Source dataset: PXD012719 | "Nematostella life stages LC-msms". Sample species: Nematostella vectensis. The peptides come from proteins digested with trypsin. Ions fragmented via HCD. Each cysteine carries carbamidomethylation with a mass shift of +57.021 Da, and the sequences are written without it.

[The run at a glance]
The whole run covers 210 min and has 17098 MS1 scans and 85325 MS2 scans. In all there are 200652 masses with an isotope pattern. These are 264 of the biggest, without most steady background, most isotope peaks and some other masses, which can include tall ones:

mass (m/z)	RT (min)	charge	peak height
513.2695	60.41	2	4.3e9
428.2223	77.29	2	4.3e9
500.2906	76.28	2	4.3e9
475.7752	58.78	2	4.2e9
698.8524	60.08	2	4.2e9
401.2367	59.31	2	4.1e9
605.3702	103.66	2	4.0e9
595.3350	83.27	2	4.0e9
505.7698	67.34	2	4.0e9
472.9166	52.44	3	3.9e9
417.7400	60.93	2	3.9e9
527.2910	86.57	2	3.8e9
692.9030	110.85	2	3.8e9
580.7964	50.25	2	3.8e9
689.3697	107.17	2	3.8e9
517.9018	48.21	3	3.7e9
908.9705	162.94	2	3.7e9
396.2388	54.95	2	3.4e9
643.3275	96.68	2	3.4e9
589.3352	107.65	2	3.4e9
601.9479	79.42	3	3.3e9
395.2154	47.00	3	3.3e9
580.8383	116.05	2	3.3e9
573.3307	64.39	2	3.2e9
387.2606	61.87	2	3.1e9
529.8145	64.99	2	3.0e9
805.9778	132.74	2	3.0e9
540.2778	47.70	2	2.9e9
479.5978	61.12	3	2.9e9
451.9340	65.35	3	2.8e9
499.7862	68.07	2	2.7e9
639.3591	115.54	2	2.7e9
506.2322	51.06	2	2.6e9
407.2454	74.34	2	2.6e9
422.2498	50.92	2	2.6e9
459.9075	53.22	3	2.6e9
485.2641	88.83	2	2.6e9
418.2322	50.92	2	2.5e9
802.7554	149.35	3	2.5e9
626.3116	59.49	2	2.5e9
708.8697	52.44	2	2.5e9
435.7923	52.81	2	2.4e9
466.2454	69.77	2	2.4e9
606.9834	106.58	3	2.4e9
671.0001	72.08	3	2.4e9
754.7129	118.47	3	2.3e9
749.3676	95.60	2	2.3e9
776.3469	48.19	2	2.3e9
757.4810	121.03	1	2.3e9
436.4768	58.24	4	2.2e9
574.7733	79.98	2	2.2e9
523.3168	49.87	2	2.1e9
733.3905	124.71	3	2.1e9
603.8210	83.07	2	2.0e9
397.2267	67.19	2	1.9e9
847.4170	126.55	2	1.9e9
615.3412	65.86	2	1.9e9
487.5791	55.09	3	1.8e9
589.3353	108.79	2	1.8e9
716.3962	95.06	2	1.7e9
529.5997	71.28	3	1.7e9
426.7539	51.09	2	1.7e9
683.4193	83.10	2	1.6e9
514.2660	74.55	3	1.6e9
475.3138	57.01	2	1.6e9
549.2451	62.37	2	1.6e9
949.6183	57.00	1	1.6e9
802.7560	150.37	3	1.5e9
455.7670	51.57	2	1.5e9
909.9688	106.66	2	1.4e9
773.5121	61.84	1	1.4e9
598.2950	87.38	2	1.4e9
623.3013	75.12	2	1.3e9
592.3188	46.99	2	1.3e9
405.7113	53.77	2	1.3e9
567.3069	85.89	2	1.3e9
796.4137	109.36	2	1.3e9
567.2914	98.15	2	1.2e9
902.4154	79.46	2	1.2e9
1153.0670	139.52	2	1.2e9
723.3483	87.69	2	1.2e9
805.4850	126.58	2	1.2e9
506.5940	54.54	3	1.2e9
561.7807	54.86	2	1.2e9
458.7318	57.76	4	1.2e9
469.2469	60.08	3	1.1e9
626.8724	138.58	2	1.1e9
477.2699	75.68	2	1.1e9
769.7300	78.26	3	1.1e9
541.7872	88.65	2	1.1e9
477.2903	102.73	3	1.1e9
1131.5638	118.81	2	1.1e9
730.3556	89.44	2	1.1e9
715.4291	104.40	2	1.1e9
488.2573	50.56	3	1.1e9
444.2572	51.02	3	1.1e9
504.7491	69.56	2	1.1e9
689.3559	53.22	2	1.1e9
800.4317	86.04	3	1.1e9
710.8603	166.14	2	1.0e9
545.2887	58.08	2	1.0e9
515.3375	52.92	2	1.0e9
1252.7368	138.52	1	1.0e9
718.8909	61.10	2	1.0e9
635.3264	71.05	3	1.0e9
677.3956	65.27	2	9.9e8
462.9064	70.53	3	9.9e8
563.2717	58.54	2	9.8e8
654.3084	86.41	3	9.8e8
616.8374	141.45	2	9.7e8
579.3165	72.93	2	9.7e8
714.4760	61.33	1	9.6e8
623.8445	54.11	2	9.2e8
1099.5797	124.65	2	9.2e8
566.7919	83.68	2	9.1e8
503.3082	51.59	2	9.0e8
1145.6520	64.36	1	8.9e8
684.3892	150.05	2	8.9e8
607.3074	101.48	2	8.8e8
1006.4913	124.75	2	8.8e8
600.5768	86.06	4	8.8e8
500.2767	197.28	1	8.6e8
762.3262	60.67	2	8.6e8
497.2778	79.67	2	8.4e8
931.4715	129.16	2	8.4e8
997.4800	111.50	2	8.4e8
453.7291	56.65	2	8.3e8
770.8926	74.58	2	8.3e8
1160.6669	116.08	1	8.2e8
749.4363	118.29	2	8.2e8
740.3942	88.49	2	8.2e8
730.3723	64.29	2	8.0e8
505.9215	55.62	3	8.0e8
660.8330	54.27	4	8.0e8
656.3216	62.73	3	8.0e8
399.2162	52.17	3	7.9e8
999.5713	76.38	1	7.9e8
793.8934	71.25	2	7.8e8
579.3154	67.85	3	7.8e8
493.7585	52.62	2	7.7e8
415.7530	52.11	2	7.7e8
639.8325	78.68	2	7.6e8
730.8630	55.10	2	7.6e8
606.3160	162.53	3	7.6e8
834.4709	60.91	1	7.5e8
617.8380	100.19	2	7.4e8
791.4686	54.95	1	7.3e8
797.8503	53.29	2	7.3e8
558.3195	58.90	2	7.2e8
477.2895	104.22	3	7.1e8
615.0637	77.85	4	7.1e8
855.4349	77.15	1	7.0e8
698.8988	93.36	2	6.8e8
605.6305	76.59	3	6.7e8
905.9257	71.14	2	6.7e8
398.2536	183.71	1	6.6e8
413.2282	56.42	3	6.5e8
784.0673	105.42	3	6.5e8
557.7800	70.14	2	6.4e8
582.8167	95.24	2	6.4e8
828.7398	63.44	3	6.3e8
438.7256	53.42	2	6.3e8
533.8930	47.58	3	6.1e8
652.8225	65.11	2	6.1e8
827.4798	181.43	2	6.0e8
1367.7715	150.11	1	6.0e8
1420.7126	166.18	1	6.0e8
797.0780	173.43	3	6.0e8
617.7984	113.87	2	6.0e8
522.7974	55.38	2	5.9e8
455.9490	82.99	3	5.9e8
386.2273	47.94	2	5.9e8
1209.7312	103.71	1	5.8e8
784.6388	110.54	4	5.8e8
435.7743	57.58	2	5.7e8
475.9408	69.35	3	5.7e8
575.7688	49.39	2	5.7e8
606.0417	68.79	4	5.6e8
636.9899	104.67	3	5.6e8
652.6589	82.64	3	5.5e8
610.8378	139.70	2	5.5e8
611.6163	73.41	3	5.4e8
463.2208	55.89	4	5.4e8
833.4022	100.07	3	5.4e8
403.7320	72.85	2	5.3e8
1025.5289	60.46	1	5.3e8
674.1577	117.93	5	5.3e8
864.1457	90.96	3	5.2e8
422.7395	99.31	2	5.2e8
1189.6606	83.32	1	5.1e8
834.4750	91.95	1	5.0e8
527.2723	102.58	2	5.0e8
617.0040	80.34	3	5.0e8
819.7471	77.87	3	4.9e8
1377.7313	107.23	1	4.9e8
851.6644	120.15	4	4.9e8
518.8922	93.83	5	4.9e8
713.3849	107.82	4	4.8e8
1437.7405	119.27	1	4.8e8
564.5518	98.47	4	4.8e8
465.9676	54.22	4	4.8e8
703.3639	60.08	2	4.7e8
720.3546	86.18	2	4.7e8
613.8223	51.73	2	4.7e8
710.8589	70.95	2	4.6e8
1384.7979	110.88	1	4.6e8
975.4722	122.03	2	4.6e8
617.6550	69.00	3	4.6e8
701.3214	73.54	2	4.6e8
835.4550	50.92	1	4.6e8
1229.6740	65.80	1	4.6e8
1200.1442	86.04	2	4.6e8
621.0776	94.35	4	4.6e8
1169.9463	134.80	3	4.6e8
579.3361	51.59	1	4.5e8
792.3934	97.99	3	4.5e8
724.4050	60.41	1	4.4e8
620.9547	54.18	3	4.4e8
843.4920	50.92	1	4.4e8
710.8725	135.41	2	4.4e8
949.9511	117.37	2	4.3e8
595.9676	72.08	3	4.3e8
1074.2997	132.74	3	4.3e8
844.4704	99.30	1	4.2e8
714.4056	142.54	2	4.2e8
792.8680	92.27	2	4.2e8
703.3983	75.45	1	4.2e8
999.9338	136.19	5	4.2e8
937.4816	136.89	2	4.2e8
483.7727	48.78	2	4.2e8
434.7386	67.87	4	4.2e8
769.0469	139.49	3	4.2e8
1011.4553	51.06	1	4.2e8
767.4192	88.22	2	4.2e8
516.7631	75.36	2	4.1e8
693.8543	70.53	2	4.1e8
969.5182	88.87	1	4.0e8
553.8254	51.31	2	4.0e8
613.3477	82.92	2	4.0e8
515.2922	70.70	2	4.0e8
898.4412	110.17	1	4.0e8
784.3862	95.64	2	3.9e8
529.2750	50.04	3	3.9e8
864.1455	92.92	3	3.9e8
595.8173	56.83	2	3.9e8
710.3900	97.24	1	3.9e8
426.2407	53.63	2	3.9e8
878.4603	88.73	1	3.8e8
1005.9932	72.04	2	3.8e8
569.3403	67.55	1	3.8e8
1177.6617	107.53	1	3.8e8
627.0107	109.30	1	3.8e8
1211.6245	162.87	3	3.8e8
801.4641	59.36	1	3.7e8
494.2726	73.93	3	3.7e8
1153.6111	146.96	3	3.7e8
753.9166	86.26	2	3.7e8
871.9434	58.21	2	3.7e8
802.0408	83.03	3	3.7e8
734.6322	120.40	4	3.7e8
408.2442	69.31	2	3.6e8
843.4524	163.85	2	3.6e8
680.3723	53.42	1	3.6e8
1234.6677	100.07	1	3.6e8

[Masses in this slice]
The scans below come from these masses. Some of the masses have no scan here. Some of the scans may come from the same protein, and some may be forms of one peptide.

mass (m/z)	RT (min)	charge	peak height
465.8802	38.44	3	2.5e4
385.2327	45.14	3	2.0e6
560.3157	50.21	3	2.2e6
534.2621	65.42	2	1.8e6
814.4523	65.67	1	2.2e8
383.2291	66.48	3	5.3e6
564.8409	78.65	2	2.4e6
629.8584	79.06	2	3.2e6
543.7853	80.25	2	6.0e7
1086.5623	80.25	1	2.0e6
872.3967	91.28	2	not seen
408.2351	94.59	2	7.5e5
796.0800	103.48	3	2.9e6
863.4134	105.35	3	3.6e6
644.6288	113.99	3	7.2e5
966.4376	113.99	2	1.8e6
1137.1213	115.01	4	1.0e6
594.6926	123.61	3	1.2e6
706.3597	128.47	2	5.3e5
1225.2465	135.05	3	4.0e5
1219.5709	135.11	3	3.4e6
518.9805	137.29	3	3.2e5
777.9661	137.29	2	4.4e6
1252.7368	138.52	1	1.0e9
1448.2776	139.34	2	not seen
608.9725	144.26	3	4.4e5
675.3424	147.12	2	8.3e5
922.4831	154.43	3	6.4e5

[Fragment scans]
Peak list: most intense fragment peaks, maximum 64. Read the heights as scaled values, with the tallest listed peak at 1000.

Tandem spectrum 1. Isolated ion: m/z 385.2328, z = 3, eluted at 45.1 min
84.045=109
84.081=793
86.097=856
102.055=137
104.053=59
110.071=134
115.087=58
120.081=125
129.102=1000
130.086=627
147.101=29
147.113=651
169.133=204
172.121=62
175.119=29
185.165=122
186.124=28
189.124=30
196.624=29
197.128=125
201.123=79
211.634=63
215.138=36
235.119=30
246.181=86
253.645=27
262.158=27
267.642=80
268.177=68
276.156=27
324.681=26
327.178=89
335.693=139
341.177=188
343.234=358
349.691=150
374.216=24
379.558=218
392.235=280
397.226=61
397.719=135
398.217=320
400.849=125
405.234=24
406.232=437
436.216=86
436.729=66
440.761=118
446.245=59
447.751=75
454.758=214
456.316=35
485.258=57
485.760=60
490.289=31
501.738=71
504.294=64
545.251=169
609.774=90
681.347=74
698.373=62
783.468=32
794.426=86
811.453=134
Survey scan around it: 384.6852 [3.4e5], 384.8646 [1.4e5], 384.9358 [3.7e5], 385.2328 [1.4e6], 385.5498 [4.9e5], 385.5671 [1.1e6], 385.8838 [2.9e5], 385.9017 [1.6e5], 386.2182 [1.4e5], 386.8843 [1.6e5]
Fragment annotation: y1-H2O 129.102, imm(L/I) 86.097, imm(K-NH3) 84.081, y1 147.113, y1-NH3 130.086, b6 2+ 406.232, y3 343.234, precursor-NH3 3+ 379.558, b7 2+ 454.758, internal PV-CO 169.133, b5-NH3 2+ 341.177, b5 2+ 349.691, imm(E) 102.055, b6-NH3 2+ 397.719, b6 811.453, imm(H) 110.071, imm(F) 120.081, internal PV 197.128, imm(E-H2O) 84.045, b6-NH3 794.426, y2 246.181, b4-NH3 2+ 267.642, b5-NH3 681.347, b2-NH3 268.177, b8 2+ 504.294, b3 2+ 211.634, b5 698.373, y3 2+ 172.121, b6-H2O 2+ 397.226, b7-NH3 2+ 446.245, y4 456.316, b4 2+ 276.156, b3-NH3 405.234
Rank 1: KRHEFIPVK
Assignment confidence: firm
From: Bifunctional lysine-specific demethylase and histidyl-hydroxylase (NEMVEDRAFT_v1g216486, A7SRW4)

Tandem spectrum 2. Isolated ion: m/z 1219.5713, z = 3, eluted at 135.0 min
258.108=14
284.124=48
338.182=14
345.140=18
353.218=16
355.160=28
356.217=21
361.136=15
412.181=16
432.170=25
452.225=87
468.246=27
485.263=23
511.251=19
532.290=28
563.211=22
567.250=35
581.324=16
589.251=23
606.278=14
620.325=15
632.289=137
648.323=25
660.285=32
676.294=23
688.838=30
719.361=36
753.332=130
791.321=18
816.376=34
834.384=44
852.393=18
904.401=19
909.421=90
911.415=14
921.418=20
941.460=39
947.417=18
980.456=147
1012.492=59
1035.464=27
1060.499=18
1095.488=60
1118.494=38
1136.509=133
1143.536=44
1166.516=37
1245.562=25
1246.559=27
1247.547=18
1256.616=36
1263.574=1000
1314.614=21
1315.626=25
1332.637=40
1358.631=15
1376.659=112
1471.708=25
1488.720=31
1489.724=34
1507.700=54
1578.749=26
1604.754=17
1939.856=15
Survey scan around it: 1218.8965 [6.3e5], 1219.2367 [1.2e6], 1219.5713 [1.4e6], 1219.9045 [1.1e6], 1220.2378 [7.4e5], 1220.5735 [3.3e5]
Fragment annotation: y11 1263.574, y8 980.456, y11 2+ 632.289, b10 1136.509, y5 753.332, y12 1376.659, y7 909.421, y3 452.225, y9 1095.488, y13 1507.700, internal PAD 284.124, b7 834.384, b12 1332.637, b10-H2O 1118.494, y10 1166.516, b6 719.361, y4 567.250, b7-H2O 816.376, b14 isotope 1489.724, b14 1488.720, y12 2+ 688.838, internal PADA 355.160, internal PVGVD 468.246, y11-NH3 1246.559, b9 1035.464, y14 1578.749, y11-H2O 1245.562, b12-H2O isotope 1315.626, b5 648.323, b14-NH3 1471.708, b4 485.263, b12-H2O 1314.614, b3 356.217, b8 921.418, internal PADAGV 511.251, internal SGEA 345.140, y6 852.393, internal PVGV 353.218, internal PADAG 412.181, y12-H2O 1358.631, internal SSGE 361.136, a5 620.325, y2 338.182, internal GEA 258.108
Rank 1: LLEEYADSNTPVGVDLSSGEAMIPADAGVWDNYR picked at isotope +2
Assignment confidence: firm
From: Uncharacterized protein (NEMVEDRAFT_v1g160314, A7RLY5)

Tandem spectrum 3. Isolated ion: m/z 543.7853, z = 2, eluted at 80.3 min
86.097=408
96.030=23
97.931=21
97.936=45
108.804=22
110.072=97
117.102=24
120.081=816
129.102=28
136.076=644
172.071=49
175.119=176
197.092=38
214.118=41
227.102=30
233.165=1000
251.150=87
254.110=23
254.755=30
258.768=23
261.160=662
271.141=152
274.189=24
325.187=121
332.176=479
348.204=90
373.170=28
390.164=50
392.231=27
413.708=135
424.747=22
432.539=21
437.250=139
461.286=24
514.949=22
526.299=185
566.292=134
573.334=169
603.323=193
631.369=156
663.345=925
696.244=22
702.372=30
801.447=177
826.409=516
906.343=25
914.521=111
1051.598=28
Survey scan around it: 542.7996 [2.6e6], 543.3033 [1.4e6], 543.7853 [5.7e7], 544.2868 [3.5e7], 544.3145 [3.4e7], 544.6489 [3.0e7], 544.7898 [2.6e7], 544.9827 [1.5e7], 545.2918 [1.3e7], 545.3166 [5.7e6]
Fragment annotation: a2 233.165, y5 663.345, imm(F) 120.081, b2 261.160, imm(Y) 136.076, y6 826.409, y5 2+ 332.176, imm(L/I) 86.097, y1 175.119, y3 437.250, y6 2+ 413.708, y4 566.292, internal YPE 390.164, internal PE 227.102, y2 274.189
Rank 1: FLYPEYVR
Assignment confidence: firm
From: Bifunctional lysine-specific demethylase and histidyl-hydroxylase (NEMVEDRAFT_v1g216486, A7SRW4)

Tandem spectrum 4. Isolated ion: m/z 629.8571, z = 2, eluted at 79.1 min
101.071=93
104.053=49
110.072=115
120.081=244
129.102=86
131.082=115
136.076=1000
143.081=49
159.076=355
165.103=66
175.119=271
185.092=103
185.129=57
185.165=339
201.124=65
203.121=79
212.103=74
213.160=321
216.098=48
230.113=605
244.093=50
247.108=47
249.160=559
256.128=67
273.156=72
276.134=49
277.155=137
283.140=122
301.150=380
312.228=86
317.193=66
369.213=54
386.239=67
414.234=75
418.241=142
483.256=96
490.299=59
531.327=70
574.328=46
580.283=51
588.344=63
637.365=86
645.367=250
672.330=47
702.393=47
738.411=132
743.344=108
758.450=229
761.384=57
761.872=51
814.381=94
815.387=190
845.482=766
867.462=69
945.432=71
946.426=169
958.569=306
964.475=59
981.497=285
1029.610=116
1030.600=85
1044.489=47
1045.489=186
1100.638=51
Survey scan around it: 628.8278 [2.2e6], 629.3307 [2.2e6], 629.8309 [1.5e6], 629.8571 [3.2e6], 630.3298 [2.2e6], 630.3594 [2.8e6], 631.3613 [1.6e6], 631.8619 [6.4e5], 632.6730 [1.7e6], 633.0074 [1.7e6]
Fragment annotation: y8 845.482, b3 230.113, b4 301.150, b2 159.076, y9 958.569, y1 175.119, y6 645.367, y7 758.450, y4 418.241, b4-H2O 283.140, y10 1029.610, a2 131.082, b6-H2O 483.256, b5 414.234, b3-H2O 212.103, a4 273.156, y5 531.327, a5 386.239, y3 317.193, internal LS 201.124, internal AL 185.129, y11 1100.638, internal AA 143.081
Rank 1: SAAALSLNITAAR
Assignment confidence: firm
From: Uncharacterized protein (NEMVEDRAFT_v1g160314, A7RLY5)

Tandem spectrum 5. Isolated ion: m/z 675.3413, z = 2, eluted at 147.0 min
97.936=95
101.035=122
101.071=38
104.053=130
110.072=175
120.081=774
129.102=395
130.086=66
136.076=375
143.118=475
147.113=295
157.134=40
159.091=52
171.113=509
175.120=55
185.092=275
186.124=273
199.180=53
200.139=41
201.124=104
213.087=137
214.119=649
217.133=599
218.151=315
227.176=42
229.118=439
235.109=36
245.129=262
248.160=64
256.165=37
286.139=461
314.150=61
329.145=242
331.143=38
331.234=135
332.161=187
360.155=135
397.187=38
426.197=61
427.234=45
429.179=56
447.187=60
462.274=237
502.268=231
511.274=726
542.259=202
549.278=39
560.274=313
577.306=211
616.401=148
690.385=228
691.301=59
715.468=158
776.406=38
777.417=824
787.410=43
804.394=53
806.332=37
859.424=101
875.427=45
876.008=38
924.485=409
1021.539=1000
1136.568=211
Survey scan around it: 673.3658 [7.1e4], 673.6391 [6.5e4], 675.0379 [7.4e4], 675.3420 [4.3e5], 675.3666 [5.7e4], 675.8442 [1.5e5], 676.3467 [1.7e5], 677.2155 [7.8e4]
Fragment annotation: y9 1021.539, y7 777.417, imm(F) 120.081, y9 2+ 511.274, b2 214.119, internal PF-CO 217.133, internal ID 229.118, y8 924.485, y1-H2O 129.102, y2 218.151, y5-NH3 560.274, y1 147.113, internal DP-CO 185.092, a2 186.124, internal PF 245.129, b3 329.145, y4 462.274, y9-H2O 2+ 502.268, y6 690.385, y5 577.306, y10 1136.568, internal PFS 332.161, internal DP 213.087, internal DPF 360.155, y3 331.234, imm(M) 104.053, b1 101.035, y2-NH3 201.124, y1-NH3 130.086, internal PFS-H2O 314.150, b4 426.197, internal DPFS 447.187, y2-H2O 200.139, internal FS 235.109
Rank 1: [Carbamyl]-GIDPFSLDMLAK
Assignment confidence: good
From: Uncharacterized protein (NEMVEDRAFT_v1g160314, A7RLY5)

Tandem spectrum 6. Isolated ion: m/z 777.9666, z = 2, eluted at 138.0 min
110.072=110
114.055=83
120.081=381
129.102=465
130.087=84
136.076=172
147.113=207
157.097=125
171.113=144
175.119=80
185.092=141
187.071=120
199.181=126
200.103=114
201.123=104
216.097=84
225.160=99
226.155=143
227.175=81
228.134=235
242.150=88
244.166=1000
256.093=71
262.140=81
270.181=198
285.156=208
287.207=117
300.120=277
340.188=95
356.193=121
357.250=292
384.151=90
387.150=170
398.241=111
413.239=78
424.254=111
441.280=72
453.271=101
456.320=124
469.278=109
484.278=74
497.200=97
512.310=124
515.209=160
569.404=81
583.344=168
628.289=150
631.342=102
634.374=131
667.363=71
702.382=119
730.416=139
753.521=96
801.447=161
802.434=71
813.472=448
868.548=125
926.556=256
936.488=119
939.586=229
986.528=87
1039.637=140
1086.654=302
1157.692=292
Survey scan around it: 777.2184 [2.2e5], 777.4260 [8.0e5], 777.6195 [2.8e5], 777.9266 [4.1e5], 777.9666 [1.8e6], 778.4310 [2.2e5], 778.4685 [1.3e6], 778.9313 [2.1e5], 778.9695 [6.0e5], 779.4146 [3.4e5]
Fragment annotation: y2 244.166, y1-H2O 129.102, imm(F) 120.081, y10 1086.654, y3 357.250, y11 1157.692, y9 939.586, internal GVQ 285.156, y1 147.113, b3 270.181, b2 171.113, y2-H2O 226.155, y12-H2O 2+ 634.374, y8 868.548, y4 456.320, internal GVQA 356.193, b4 398.241, b5 469.278, y7 753.521, b10 986.528, y1-NH3 130.087, y5 569.404, internal DALL 413.239, a5 441.280
Rank 1: LGVQAFADALLVIPK
Assignment confidence: firm
From: Uncharacterized protein (NEMVEDRAFT_v1g160314, A7RLY5)

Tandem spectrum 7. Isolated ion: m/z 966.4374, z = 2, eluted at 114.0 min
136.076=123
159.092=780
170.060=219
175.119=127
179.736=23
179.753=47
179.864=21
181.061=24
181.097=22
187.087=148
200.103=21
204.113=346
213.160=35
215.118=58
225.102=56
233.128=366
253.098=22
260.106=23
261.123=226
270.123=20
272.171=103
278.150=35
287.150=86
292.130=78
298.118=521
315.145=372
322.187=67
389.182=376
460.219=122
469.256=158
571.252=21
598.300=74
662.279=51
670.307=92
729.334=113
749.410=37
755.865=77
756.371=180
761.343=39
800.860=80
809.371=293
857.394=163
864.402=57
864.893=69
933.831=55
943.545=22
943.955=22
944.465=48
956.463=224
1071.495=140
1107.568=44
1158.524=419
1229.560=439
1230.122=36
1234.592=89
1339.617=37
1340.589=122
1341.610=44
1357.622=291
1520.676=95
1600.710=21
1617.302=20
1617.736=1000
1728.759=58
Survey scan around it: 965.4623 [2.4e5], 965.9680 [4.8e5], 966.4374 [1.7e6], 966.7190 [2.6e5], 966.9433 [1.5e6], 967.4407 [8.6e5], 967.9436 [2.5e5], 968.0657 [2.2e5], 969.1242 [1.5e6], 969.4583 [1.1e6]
Fragment annotation: y13 1617.736, imm(W) 159.092, b2-NH3 298.118, y10 1229.560, y9 1158.524, internal QPY 389.182, b2 315.145, internal PY-CO 233.128, y13 2+ 809.371, y11 1357.622, internal PY 261.123, y7 956.463, y6 857.394, y3 469.256, y8 1071.495, y1 175.119, imm(Y) 136.076, internal PYQA 460.219, y11-NH3 1340.589, y5 729.334, y12 1520.676, y11-H2O 2+ 670.307, a2 287.150, y13-NH3 2+ 800.860, internal YQ 292.130, y4 598.300, y14-NH3 2+ 864.893, y2 322.187, y14-NH3 1728.759, y14-H2O 2+ 864.402, internal PYQASD 662.279, y11-H2O 1339.617, internal QM 260.106, y9-NH3 2+ 571.252, y13-NH3 1600.710, internal QA 200.103
Rank 1: WQPYQASDVQMEFFR
Assignment confidence: firm
From: Dolichyl-diphosphooligosaccharide--protein glycosyltransferase 48 kDa subunit (NEMVEDRAFT_v1g186036, A7S5W3)

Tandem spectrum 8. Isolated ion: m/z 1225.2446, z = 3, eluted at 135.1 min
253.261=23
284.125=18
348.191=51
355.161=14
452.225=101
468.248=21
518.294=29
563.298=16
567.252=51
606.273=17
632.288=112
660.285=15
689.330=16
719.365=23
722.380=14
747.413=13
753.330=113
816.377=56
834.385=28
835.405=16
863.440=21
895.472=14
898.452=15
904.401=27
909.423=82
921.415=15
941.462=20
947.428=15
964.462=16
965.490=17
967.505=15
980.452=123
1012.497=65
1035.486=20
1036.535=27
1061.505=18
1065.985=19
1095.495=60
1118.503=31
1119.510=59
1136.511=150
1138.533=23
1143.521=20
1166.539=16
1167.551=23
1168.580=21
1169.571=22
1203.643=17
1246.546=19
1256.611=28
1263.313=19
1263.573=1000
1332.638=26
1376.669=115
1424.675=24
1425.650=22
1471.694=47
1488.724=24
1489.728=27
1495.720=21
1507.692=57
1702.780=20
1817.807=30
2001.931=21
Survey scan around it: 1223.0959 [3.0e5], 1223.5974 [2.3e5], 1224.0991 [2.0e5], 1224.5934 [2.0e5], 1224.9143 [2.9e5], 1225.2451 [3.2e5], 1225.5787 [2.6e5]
Fragment annotation: y11 1263.573, b10 1136.511, y8 980.452, y12 1376.669, y5 753.330, y11 2+ 632.288, y3 452.225, y7 909.423, y9 1095.495, b10-H2O isotope 1119.510, b7-H2O 816.377, y4 567.252, b14-NH3 1471.694, b10-H2O 1118.503, b7 834.385, b14 isotope 1489.728, b12 1332.638, b14 1488.724, b6 719.365, y10 isotope 1167.551, internal PVGVD 468.248, y11-NH3 1246.546, y4 2+ 284.125, y10 1166.539, b8 921.415, internal PADA 355.161
Rank 1: LLEEYADSNTPVGVDLSSGEAM[Oxidation]IPADAGVWDNYR picked at isotope +3
Assignment confidence: good
From: Uncharacterized protein (NEMVEDRAFT_v1g160314, A7RLY5)

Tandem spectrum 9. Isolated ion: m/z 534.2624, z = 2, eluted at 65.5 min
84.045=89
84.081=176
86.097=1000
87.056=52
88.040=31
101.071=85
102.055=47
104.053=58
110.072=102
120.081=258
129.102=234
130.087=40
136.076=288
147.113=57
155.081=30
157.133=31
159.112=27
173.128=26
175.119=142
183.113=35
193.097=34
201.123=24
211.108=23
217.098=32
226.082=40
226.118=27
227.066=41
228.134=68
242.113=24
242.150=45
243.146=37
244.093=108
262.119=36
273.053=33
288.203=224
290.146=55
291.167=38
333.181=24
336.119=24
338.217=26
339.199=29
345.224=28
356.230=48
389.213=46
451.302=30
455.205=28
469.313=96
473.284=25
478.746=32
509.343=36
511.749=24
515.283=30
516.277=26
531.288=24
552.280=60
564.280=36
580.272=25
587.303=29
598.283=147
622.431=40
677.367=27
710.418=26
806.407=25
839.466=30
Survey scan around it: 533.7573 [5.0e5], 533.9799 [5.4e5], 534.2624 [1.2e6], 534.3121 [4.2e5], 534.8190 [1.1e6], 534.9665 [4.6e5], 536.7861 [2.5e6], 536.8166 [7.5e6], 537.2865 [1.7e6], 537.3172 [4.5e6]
Fragment annotation: imm(L/I) 86.097, imm(F) 120.081, y1-H2O 129.102, imm(K-NH3) 84.081, imm(E-H2O) 84.045, y1 147.113, imm(N) 87.056, imm(E) 102.055, y1-NH3 130.087, y3 291.167, b2 262.119, y5 564.280, y6 677.367, y7 806.407
Rank 1: FNELCLSGK
Assignment confidence: firm
From: DNA excision repair protein ERCC-6-like (NEMVEDRAFT_v1g110916, A7SAF5)

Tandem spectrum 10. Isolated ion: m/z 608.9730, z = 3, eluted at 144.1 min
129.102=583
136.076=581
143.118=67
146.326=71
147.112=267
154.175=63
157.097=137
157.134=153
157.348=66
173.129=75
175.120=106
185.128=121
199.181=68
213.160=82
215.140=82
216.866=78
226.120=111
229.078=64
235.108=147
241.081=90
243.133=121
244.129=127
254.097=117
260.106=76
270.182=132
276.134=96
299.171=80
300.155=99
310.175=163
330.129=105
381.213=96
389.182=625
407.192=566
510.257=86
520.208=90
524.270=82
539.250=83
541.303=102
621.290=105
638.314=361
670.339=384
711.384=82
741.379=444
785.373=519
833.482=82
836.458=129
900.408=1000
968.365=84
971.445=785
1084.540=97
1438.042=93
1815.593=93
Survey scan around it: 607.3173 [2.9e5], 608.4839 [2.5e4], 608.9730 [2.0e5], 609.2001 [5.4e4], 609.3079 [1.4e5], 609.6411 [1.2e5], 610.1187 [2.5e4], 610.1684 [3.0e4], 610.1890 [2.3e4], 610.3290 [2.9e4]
Fragment annotation: y7 900.408, y8 971.445, y1-H2O 129.102, imm(Y) 136.076, b7 741.379, b6 670.339, y5 638.314, y1 147.112, y2 310.175, internal AL-CO 157.134, internal AY 235.108, b8-H2O 836.458, internal LE 243.133, internal AL 185.128, y5-NH3 621.290, internal EEA 330.129, internal LAD 300.155, y3 381.213, internal FQ 276.134, y4 510.257, b5-NH3 524.270, internal LE-CO 215.140, b3 299.171
Rank 1: QGLLEEALADFQEAYK
Assignment confidence: firm
From: DNA excision repair protein ERCC-6-like (NEMVEDRAFT_v1g110916, A7SAF5)

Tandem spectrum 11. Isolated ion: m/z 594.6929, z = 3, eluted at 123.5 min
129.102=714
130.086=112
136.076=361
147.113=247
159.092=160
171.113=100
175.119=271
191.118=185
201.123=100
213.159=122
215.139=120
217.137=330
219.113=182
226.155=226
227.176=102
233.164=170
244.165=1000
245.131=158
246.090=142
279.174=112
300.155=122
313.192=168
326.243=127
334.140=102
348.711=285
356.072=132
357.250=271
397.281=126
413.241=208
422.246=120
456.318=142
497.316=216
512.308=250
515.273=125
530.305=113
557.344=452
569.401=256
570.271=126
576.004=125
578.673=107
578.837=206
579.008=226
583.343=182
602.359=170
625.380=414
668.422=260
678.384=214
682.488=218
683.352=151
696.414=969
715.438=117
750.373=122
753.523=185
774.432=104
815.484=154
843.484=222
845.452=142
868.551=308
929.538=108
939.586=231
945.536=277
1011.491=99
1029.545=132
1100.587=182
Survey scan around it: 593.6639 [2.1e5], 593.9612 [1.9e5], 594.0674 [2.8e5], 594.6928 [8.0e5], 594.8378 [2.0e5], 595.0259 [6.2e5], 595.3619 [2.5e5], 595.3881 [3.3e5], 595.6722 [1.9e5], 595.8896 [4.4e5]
Compared with scan 6, this peptide measures about 227.14 Da heavier. The peaks in common include scan 6's y1, y2, y3, y4, y5, y7, y8 and y9. Moved by the same mass: that scan's b3 to 497.316 (b5 here), b4 to 625.380 (b6 here), b5 to 696.414 (b7 here).
Fragment annotation: y2 244.165, b7 696.414, y1-H2O 129.102, b6 625.380, y8 868.551, b7 2+ 348.711, y3 357.250, a7 668.422, y5 569.401, y1 147.113, y9 939.586, y2-H2O 226.155, b8 843.484, y6 682.488, b5 497.316, b8-H2O 2+ 413.241, b4-NH3 2+ 191.118, y7 753.523, internal AF 219.113, b11 1100.587, b6 2+ 313.192, a8 815.484, y4 456.318, b10 1029.545, internal LLV 326.243, internal ALLV 397.281, b10 2+ 515.273, internal DAL 300.155, internal LV 213.159, b8 2+ 422.246, y1-NH3 130.086, internal LL 227.176, internal FAD 334.140, internal LG 171.113
Rank 1: ARLGVQAFADALLVIPK
Assignment confidence: firm
From: Uncharacterized protein (NEMVEDRAFT_v1g160314, A7RLY5)

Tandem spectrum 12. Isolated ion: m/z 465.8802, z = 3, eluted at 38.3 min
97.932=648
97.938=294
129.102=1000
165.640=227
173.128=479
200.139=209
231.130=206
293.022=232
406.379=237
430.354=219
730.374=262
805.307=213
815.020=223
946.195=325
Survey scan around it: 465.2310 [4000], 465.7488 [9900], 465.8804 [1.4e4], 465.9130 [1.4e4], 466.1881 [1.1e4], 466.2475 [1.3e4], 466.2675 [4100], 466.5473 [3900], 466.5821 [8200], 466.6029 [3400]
Fragment annotation: b2 2+ 129.102
Rank 1: KKEESEEEEEK picked at isotope +2
Assignment confidence: speculative
From: Bifunctional lysine-specific demethylase and histidyl-hydroxylase (NEMVEDRAFT_v1g216486, A7SRW4), if the peptide is right

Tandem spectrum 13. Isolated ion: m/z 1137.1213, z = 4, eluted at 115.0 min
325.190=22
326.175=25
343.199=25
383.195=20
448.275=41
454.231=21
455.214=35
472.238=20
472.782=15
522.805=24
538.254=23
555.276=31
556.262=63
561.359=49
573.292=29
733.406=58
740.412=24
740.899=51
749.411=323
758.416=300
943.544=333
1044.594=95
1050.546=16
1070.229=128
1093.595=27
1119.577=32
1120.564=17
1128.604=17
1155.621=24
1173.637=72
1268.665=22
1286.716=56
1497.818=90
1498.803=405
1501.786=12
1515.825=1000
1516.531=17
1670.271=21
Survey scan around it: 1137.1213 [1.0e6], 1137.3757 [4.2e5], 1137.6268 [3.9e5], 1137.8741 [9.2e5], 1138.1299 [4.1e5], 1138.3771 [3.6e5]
Fragment annotation: none
Rank 1: unknown

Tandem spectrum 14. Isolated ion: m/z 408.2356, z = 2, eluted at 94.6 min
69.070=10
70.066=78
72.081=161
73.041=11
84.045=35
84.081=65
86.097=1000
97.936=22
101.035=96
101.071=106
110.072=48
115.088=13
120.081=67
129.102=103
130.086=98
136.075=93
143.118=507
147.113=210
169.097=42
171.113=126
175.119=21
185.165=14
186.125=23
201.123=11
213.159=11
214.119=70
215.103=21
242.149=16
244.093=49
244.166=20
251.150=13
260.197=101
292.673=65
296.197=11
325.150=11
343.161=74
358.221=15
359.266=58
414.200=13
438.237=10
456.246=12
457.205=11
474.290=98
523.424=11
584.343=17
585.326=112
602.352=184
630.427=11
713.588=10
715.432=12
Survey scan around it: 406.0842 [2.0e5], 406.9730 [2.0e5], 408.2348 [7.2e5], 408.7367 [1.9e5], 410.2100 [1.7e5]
Fragment annotation: imm(L/I) 86.097, y1 147.113, y5 602.352, imm(V) 72.081, y5-NH3 585.326, imm(Q) 101.071, y1-H2O 129.102, y2 260.197, y4 474.290, y1-NH3 130.086, b1 101.035, internal QDV 343.161, b2 214.119, imm(K-NH3) 84.081, y5-H2O 2+ 292.673, y3 359.266, internal QD 244.093, imm(Q-NH3) 84.045, a2 186.125, internal DV 215.103, y5-H2O 584.343, internal LQ 242.149, y6 2+ 358.221, internal VL-CO 185.165, y6 715.432, internal LQDV 456.246, b4 457.205, internal VL 213.159, a1 73.041, b3-NH3 325.150
Rank 1: [Carbamyl]-GLQDVLK
Assignment confidence: good
From: Uncharacterized protein (NEMVEDRAFT_v1g160314, A7RLY5)

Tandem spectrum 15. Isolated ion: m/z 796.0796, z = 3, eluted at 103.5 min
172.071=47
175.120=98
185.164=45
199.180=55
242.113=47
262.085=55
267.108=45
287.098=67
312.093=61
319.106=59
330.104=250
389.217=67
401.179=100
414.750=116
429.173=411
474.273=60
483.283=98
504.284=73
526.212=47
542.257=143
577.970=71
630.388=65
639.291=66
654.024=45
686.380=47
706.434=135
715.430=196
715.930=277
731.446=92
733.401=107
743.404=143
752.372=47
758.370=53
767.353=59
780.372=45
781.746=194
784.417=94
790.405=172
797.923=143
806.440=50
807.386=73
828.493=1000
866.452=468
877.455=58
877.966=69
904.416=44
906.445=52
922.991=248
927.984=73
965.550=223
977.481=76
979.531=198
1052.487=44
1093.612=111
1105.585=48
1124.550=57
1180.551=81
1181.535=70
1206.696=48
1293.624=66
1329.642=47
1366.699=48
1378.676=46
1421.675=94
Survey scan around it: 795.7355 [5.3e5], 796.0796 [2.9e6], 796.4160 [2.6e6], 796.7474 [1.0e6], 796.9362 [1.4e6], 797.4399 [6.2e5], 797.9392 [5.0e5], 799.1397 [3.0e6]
Fragment annotation: y8 828.493, y15 2+ 866.452, b4 429.173, b3 330.104, y16 2+ 922.991, y9 965.550, y17 2+ 979.531, precursor-NH3 3+ 790.405, y20 3+ 743.404, b5 542.257, y14 2+ 797.923, y8 2+ 414.750, y10 1093.612, y13 2+ 733.401, a4 401.179, y9 2+ 483.283, y1 175.120, b12 1421.675, y7 731.446, b10 1180.551, b11 1293.624, y6 630.388, b3-H2O 312.093, y9-H2O 2+ 474.273, y11 1206.696, y20-H2O 2+ 1105.585, internal HEMQ 526.212, internal GN 172.071, y18 3+ 686.380, internal HE 267.108, b8-NH3 904.416, b9 1052.487
Rank 1: [Carbamyl]-DGNVLLHEMQIQHPTASLIAR
Assignment confidence: fair
From: Uncharacterized protein (NEMVEDRAFT_v1g160314, A7RLY5), if the peptide is right

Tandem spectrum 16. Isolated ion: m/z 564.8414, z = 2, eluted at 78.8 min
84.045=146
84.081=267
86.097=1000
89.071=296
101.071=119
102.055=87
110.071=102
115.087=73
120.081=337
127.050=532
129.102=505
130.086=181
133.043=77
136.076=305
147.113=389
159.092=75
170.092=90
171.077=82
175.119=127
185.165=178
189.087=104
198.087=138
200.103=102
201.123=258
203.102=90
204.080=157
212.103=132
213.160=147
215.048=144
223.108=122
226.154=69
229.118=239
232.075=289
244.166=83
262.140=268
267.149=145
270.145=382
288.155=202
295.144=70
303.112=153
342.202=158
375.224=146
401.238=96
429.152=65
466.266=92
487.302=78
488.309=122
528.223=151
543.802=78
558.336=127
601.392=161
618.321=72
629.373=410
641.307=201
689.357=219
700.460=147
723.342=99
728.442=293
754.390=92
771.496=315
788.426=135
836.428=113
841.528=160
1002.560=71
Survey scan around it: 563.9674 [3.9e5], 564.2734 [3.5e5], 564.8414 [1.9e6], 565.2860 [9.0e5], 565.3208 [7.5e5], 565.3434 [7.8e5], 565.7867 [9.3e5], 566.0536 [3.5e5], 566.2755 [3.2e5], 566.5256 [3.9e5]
Fragment annotation: imm(L/I) 86.097, y6 629.373, b3-H2O 270.145, y7 728.442, b3 288.155, y8 841.528, imm(Q-NH3) 84.045, y1 175.119, y5 558.336, imm(Q) 101.071, b2 189.087, b4 401.238, b2-H2O 171.077, y4 487.302
Rank 1: STVLVAALQAR
Assignment confidence: firm
From: Dolichyl-diphosphooligosaccharide--protein glycosyltransferase 48 kDa subunit (NEMVEDRAFT_v1g186036, A7S5W3)

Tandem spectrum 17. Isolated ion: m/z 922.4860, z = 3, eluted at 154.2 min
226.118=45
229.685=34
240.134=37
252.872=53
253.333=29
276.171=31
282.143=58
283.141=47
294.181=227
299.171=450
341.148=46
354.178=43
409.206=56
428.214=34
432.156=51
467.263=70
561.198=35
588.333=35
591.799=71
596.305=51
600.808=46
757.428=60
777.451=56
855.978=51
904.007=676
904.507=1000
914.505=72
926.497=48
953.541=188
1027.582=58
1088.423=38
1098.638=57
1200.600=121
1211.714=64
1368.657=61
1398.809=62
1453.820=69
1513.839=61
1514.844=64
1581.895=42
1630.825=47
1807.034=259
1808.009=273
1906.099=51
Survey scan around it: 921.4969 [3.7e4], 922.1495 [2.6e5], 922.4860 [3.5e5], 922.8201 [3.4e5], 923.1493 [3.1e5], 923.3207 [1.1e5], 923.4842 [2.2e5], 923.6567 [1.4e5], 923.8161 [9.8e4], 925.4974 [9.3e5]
Fragment annotation: y18 2+ isotope 904.507, y18 2+ 904.007, b3 299.171, y18 1807.034, y2 294.181, y19 2+ 953.541, y8 914.505, internal PGAGAL 467.263, y13 1453.820, y11 1211.714, b3-NH3 282.143, y9 1027.582, y10 1098.638, y7 777.451, y3 409.206, internal DGCV 432.156, y19 1906.099, internal PGAG 283.141, internal PGA 226.118, internal PGAGA 354.178, y15 1581.895, b4 428.214, y2-H2O 276.171
Rank 1: NAIEDGCVVPGAGALEIAIHAALIDFK picked at isotope +1
Assignment confidence: firm
From: Uncharacterized protein (NEMVEDRAFT_v1g160314, A7RLY5)

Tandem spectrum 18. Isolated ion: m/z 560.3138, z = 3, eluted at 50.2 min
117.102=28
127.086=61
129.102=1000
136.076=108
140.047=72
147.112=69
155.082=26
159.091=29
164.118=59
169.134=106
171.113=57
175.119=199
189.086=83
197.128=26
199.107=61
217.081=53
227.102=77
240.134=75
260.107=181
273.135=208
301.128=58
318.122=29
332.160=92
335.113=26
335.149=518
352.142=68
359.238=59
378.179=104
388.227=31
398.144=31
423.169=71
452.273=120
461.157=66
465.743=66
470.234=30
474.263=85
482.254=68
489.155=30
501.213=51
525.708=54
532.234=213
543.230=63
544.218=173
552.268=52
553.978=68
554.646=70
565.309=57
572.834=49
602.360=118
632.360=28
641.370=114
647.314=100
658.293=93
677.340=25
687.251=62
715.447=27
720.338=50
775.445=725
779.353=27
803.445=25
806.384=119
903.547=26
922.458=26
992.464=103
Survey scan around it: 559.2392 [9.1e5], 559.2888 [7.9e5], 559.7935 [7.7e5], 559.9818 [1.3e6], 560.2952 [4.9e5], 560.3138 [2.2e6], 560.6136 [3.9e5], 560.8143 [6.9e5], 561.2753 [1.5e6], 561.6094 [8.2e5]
Fragment annotation: y1 175.119, y5 602.360, y11 2+ 641.370, y4 474.263, precursor-NH3 3+ 554.646, a2 127.086, y3 359.238, y10 2+ 572.834, y11-H2O 2+ 632.360, y6 715.447, b2 155.082
Rank 1: GPN[Deamidated]KHTLSQIKDAIR
Assignment confidence: tentative
Other contenders: GPNKHTLSQIKDAIR picked at isotope +1 - speculative
A deamidated peptide is hard to tell from a heavier isotope of the unmodified one.
From: Uncharacterized protein (NEMVEDRAFT_v1g160314, A7RLY5)

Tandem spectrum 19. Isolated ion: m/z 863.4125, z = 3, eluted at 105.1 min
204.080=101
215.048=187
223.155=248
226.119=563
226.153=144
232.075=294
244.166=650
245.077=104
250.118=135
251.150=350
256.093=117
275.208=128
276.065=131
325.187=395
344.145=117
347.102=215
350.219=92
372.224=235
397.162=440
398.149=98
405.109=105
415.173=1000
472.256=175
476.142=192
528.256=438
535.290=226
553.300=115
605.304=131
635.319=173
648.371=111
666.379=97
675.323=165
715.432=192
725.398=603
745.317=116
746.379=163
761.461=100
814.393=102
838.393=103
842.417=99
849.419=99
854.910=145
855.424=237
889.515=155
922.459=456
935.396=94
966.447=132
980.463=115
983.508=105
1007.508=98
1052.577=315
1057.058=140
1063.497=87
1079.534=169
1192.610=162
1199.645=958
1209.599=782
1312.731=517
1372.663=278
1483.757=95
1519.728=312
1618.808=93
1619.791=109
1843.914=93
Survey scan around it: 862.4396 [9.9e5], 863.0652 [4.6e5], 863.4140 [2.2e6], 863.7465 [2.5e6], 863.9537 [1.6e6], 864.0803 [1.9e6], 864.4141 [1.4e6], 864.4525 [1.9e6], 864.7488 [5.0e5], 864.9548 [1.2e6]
Fragment annotation: y10 1209.599, y15 2+ 922.459, internal PQV 325.187, y12 1519.728, b2 232.075, y11 1372.663, y3-H2O 372.224, y4-H2O 535.290, b3 347.102, b4 476.142, internal PQVF 472.256, internal PQVFY 635.319, y18 2+ 1057.058, y10 2+ 605.304, y2 275.208, internal DEV 344.145, b7 745.317, y4 553.300, y5-H2O 648.371, y8 983.508, internal CDE 405.109, a2 204.080, y17 2+ 1007.508, y5 666.379, y13 1618.808, y15 1843.914
Rank 1: ACDEVGLPQVFYPETTDIYDKK
Assignment confidence: firm
From: Calponin-homology (CH) domain-containing protein (NEMVEDRAFT_v1g136666, A7SXE6)

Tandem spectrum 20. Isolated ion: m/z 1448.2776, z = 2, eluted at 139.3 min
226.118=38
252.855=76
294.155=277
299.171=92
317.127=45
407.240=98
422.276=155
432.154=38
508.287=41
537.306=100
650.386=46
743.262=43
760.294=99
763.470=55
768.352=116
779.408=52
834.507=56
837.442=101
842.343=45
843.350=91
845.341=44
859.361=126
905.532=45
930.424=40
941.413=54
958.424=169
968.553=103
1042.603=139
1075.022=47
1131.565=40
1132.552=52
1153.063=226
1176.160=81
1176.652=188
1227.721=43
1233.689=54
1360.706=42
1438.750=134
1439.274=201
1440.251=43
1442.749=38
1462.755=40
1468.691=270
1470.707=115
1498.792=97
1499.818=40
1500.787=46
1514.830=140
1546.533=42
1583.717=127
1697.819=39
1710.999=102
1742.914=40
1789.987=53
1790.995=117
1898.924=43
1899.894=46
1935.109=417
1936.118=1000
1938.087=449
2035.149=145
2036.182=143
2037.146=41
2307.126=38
Fragment annotation: y19 isotope 1936.118, y19 1935.109, b9 958.424, y3 422.276, y9 1042.603, b8 859.361, y4 537.306, b7 760.294, b3 299.171, y7 834.507, y6 763.470, y5 650.386, internal GCV 317.127, b7-NH3 743.262, internal DGCV 432.154, internal PGA 226.118
Rank 1: NAIEDGCVVPGAGALEIAIHAALIDFKK picked at isotope +3
Assignment confidence: good
From: Uncharacterized protein (NEMVEDRAFT_v1g160314, A7RLY5)

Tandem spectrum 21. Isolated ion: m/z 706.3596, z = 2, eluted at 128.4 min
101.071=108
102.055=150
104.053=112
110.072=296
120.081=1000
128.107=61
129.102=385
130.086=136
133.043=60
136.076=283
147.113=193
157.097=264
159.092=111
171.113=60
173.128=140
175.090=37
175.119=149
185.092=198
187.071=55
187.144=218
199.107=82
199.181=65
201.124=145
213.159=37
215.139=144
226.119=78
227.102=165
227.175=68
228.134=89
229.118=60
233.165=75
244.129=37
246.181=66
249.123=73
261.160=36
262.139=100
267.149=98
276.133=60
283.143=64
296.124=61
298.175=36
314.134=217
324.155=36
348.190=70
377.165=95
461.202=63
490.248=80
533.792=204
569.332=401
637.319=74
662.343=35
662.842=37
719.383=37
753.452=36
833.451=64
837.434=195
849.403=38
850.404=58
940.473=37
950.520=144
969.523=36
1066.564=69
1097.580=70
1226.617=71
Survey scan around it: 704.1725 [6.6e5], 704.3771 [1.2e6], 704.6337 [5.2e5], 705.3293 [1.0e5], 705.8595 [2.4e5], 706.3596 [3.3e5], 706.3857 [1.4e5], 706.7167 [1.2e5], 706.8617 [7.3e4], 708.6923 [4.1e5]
Fragment annotation: imm(F) 120.081, y1-H2O 129.102, a2 157.097, b3 314.134, b2 185.092, y7 837.434, y1 147.113, imm(E) 102.055, y8 950.520, y1-NH3 130.086, y2 262.139, y3 377.165, y4 490.248, y5 637.319, y10 1226.617, internal FLS 348.190, y9 1097.580, b4 461.202, b3-H2O 296.124, y2-H2O 244.129, y11 2+ isotope 662.842, y11 2+ 662.343
Rank 1: SPEFLSLFIDDK picked at isotope +1
Assignment confidence: firm
From: Cullin family profile domain-containing protein (NEMVEDRAFT_v1g191273, A7SM65)

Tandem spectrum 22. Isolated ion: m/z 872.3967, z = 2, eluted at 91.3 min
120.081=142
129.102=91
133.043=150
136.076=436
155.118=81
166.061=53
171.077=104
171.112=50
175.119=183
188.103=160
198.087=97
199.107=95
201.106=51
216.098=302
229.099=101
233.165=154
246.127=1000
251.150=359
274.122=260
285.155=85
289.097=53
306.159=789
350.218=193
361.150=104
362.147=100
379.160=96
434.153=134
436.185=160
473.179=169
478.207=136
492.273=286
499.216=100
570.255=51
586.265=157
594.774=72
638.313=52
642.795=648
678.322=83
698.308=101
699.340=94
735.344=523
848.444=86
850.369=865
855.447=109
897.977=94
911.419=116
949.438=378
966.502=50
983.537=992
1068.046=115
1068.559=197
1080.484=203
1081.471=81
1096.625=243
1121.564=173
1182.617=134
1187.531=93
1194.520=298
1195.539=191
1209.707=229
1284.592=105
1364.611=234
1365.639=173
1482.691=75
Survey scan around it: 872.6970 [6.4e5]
Fragment annotation: y2 306.159, imm(Y) 136.076, b2 216.098, b10 1080.484, y11 1195.539, y1 175.119, y13 1365.639, a2 188.103, b4 436.185, y4 478.207, b3-H2O 361.150, b2-H2O 198.087, b3 379.160, internal GLN 285.155, y10 1081.471
Rank 1: NTYGLNM[Oxidation]VNGSVGDMR
Assignment confidence: fair

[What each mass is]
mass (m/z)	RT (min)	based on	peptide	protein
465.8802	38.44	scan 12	KKEESEEEEEK picked at isotope +2 (only a guess)	Bifunctional lysine-specific demethylase and histidyl-hydroxylase (A7SRW4), if the peptide is right
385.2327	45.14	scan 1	KRHEFIPVK	Bifunctional lysine-specific demethylase and histidyl-hydroxylase (A7SRW4)
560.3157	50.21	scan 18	GPN[Deamidated]KHTLSQIKDAIR (uncertain)	Uncharacterized protein (A7RLY5)
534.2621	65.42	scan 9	FNELCLSGK	DNA excision repair protein ERCC-6-like (A7SAF5)
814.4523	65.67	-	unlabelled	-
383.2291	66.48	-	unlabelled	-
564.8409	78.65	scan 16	STVLVAALQAR	Dolichyl-diphosphooligosaccharide--protein glycosyltransferase 48 kDa subunit (A7S5W3)
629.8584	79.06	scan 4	SAAALSLNITAAR	Uncharacterized protein (A7RLY5)
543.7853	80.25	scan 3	FLYPEYVR	Bifunctional lysine-specific demethylase and histidyl-hydroxylase (A7SRW4)
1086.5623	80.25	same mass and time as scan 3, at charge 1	FLYPEYVR	Bifunctional lysine-specific demethylase and histidyl-hydroxylase (A7SRW4)
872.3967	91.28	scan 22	NTYGLNM[Oxidation]VNGSVGDMR (uncertain)	-
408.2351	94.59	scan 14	[Carbamyl]-GLQDVLK	Uncharacterized protein (A7RLY5)
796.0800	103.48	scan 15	[Carbamyl]-DGNVLLHEMQIQHPTASLIAR (uncertain)	Uncharacterized protein (A7RLY5), if the peptide is right
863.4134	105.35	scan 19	ACDEVGLPQVFYPETTDIYDKK	Calponin-homology (CH) domain-containing protein (A7SXE6)
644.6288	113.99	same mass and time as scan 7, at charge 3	WQPYQASDVQMEFFR	Dolichyl-diphosphooligosaccharide--protein glycosyltransferase 48 kDa subunit (A7S5W3)
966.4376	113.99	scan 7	WQPYQASDVQMEFFR	Dolichyl-diphosphooligosaccharide--protein glycosyltransferase 48 kDa subunit (A7S5W3)
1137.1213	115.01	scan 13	unlabelled	-
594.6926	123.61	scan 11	ARLGVQAFADALLVIPK	Uncharacterized protein (A7RLY5)
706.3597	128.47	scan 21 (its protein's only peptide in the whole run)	SPEFLSLFIDDK picked at isotope +1	Cullin family profile domain-containing protein (A7SM65) (rests on one peptide)
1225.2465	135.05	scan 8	LLEEYADSNTPVGVDLSSGEAM[Oxidation]IPADAGVWDNYR picked at isotope +3	Uncharacterized protein (A7RLY5)
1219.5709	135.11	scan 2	LLEEYADSNTPVGVDLSSGEAMIPADAGVWDNYR picked at isotope +2	Uncharacterized protein (A7RLY5)
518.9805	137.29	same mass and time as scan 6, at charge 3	LGVQAFADALLVIPK	Uncharacterized protein (A7RLY5)
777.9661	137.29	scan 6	LGVQAFADALLVIPK	Uncharacterized protein (A7RLY5)
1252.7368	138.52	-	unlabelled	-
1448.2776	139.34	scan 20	NAIEDGCVVPGAGALEIAIHAALIDFKK picked at isotope +3	Uncharacterized protein (A7RLY5)
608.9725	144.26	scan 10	QGLLEEALADFQEAYK	DNA excision repair protein ERCC-6-like (A7SAF5)
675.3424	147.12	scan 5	[Carbamyl]-GIDPFSLDMLAK	Uncharacterized protein (A7RLY5)
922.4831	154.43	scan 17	NAIEDGCVVPGAGALEIAIHAALIDFK picked at isotope +1	Uncharacterized protein (A7RLY5)

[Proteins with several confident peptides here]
- Scans 1 and 3: 2 peptides of Bifunctional lysine-specific demethylase and histidyl-hydroxylase (NEMVEDRAFT_v1g216486, A7SRW4). These scans cover residues 116-123 and 335-343 of its 368 residues. Scan 12 may belong here too.
- Scans 2, 4, 5, 6, 8, 11, 14, 17, 18 and 20: 9 peptides of Uncharacterized protein (NEMVEDRAFT_v1g160314, A7RLY5). These scans cover residues 16-35, 296-307, 380-394, 402-429, 435-451 and 468-501 of its 534 residues. Scan 15 may belong here too.
- Scans 7 and 16: 2 peptides of Dolichyl-diphosphooligosaccharide--protein glycosyltransferase 48 kDa subunit (NEMVEDRAFT_v1g186036, A7S5W3). These scans cover residues 223-233 and 328-342 of its 442 residues.
- Scans 9 and 10: 2 peptides of DNA excision repair protein ERCC-6-like (NEMVEDRAFT_v1g110916, A7SAF5). These scans cover residues 9-17 and 22-37 of its 560 residues.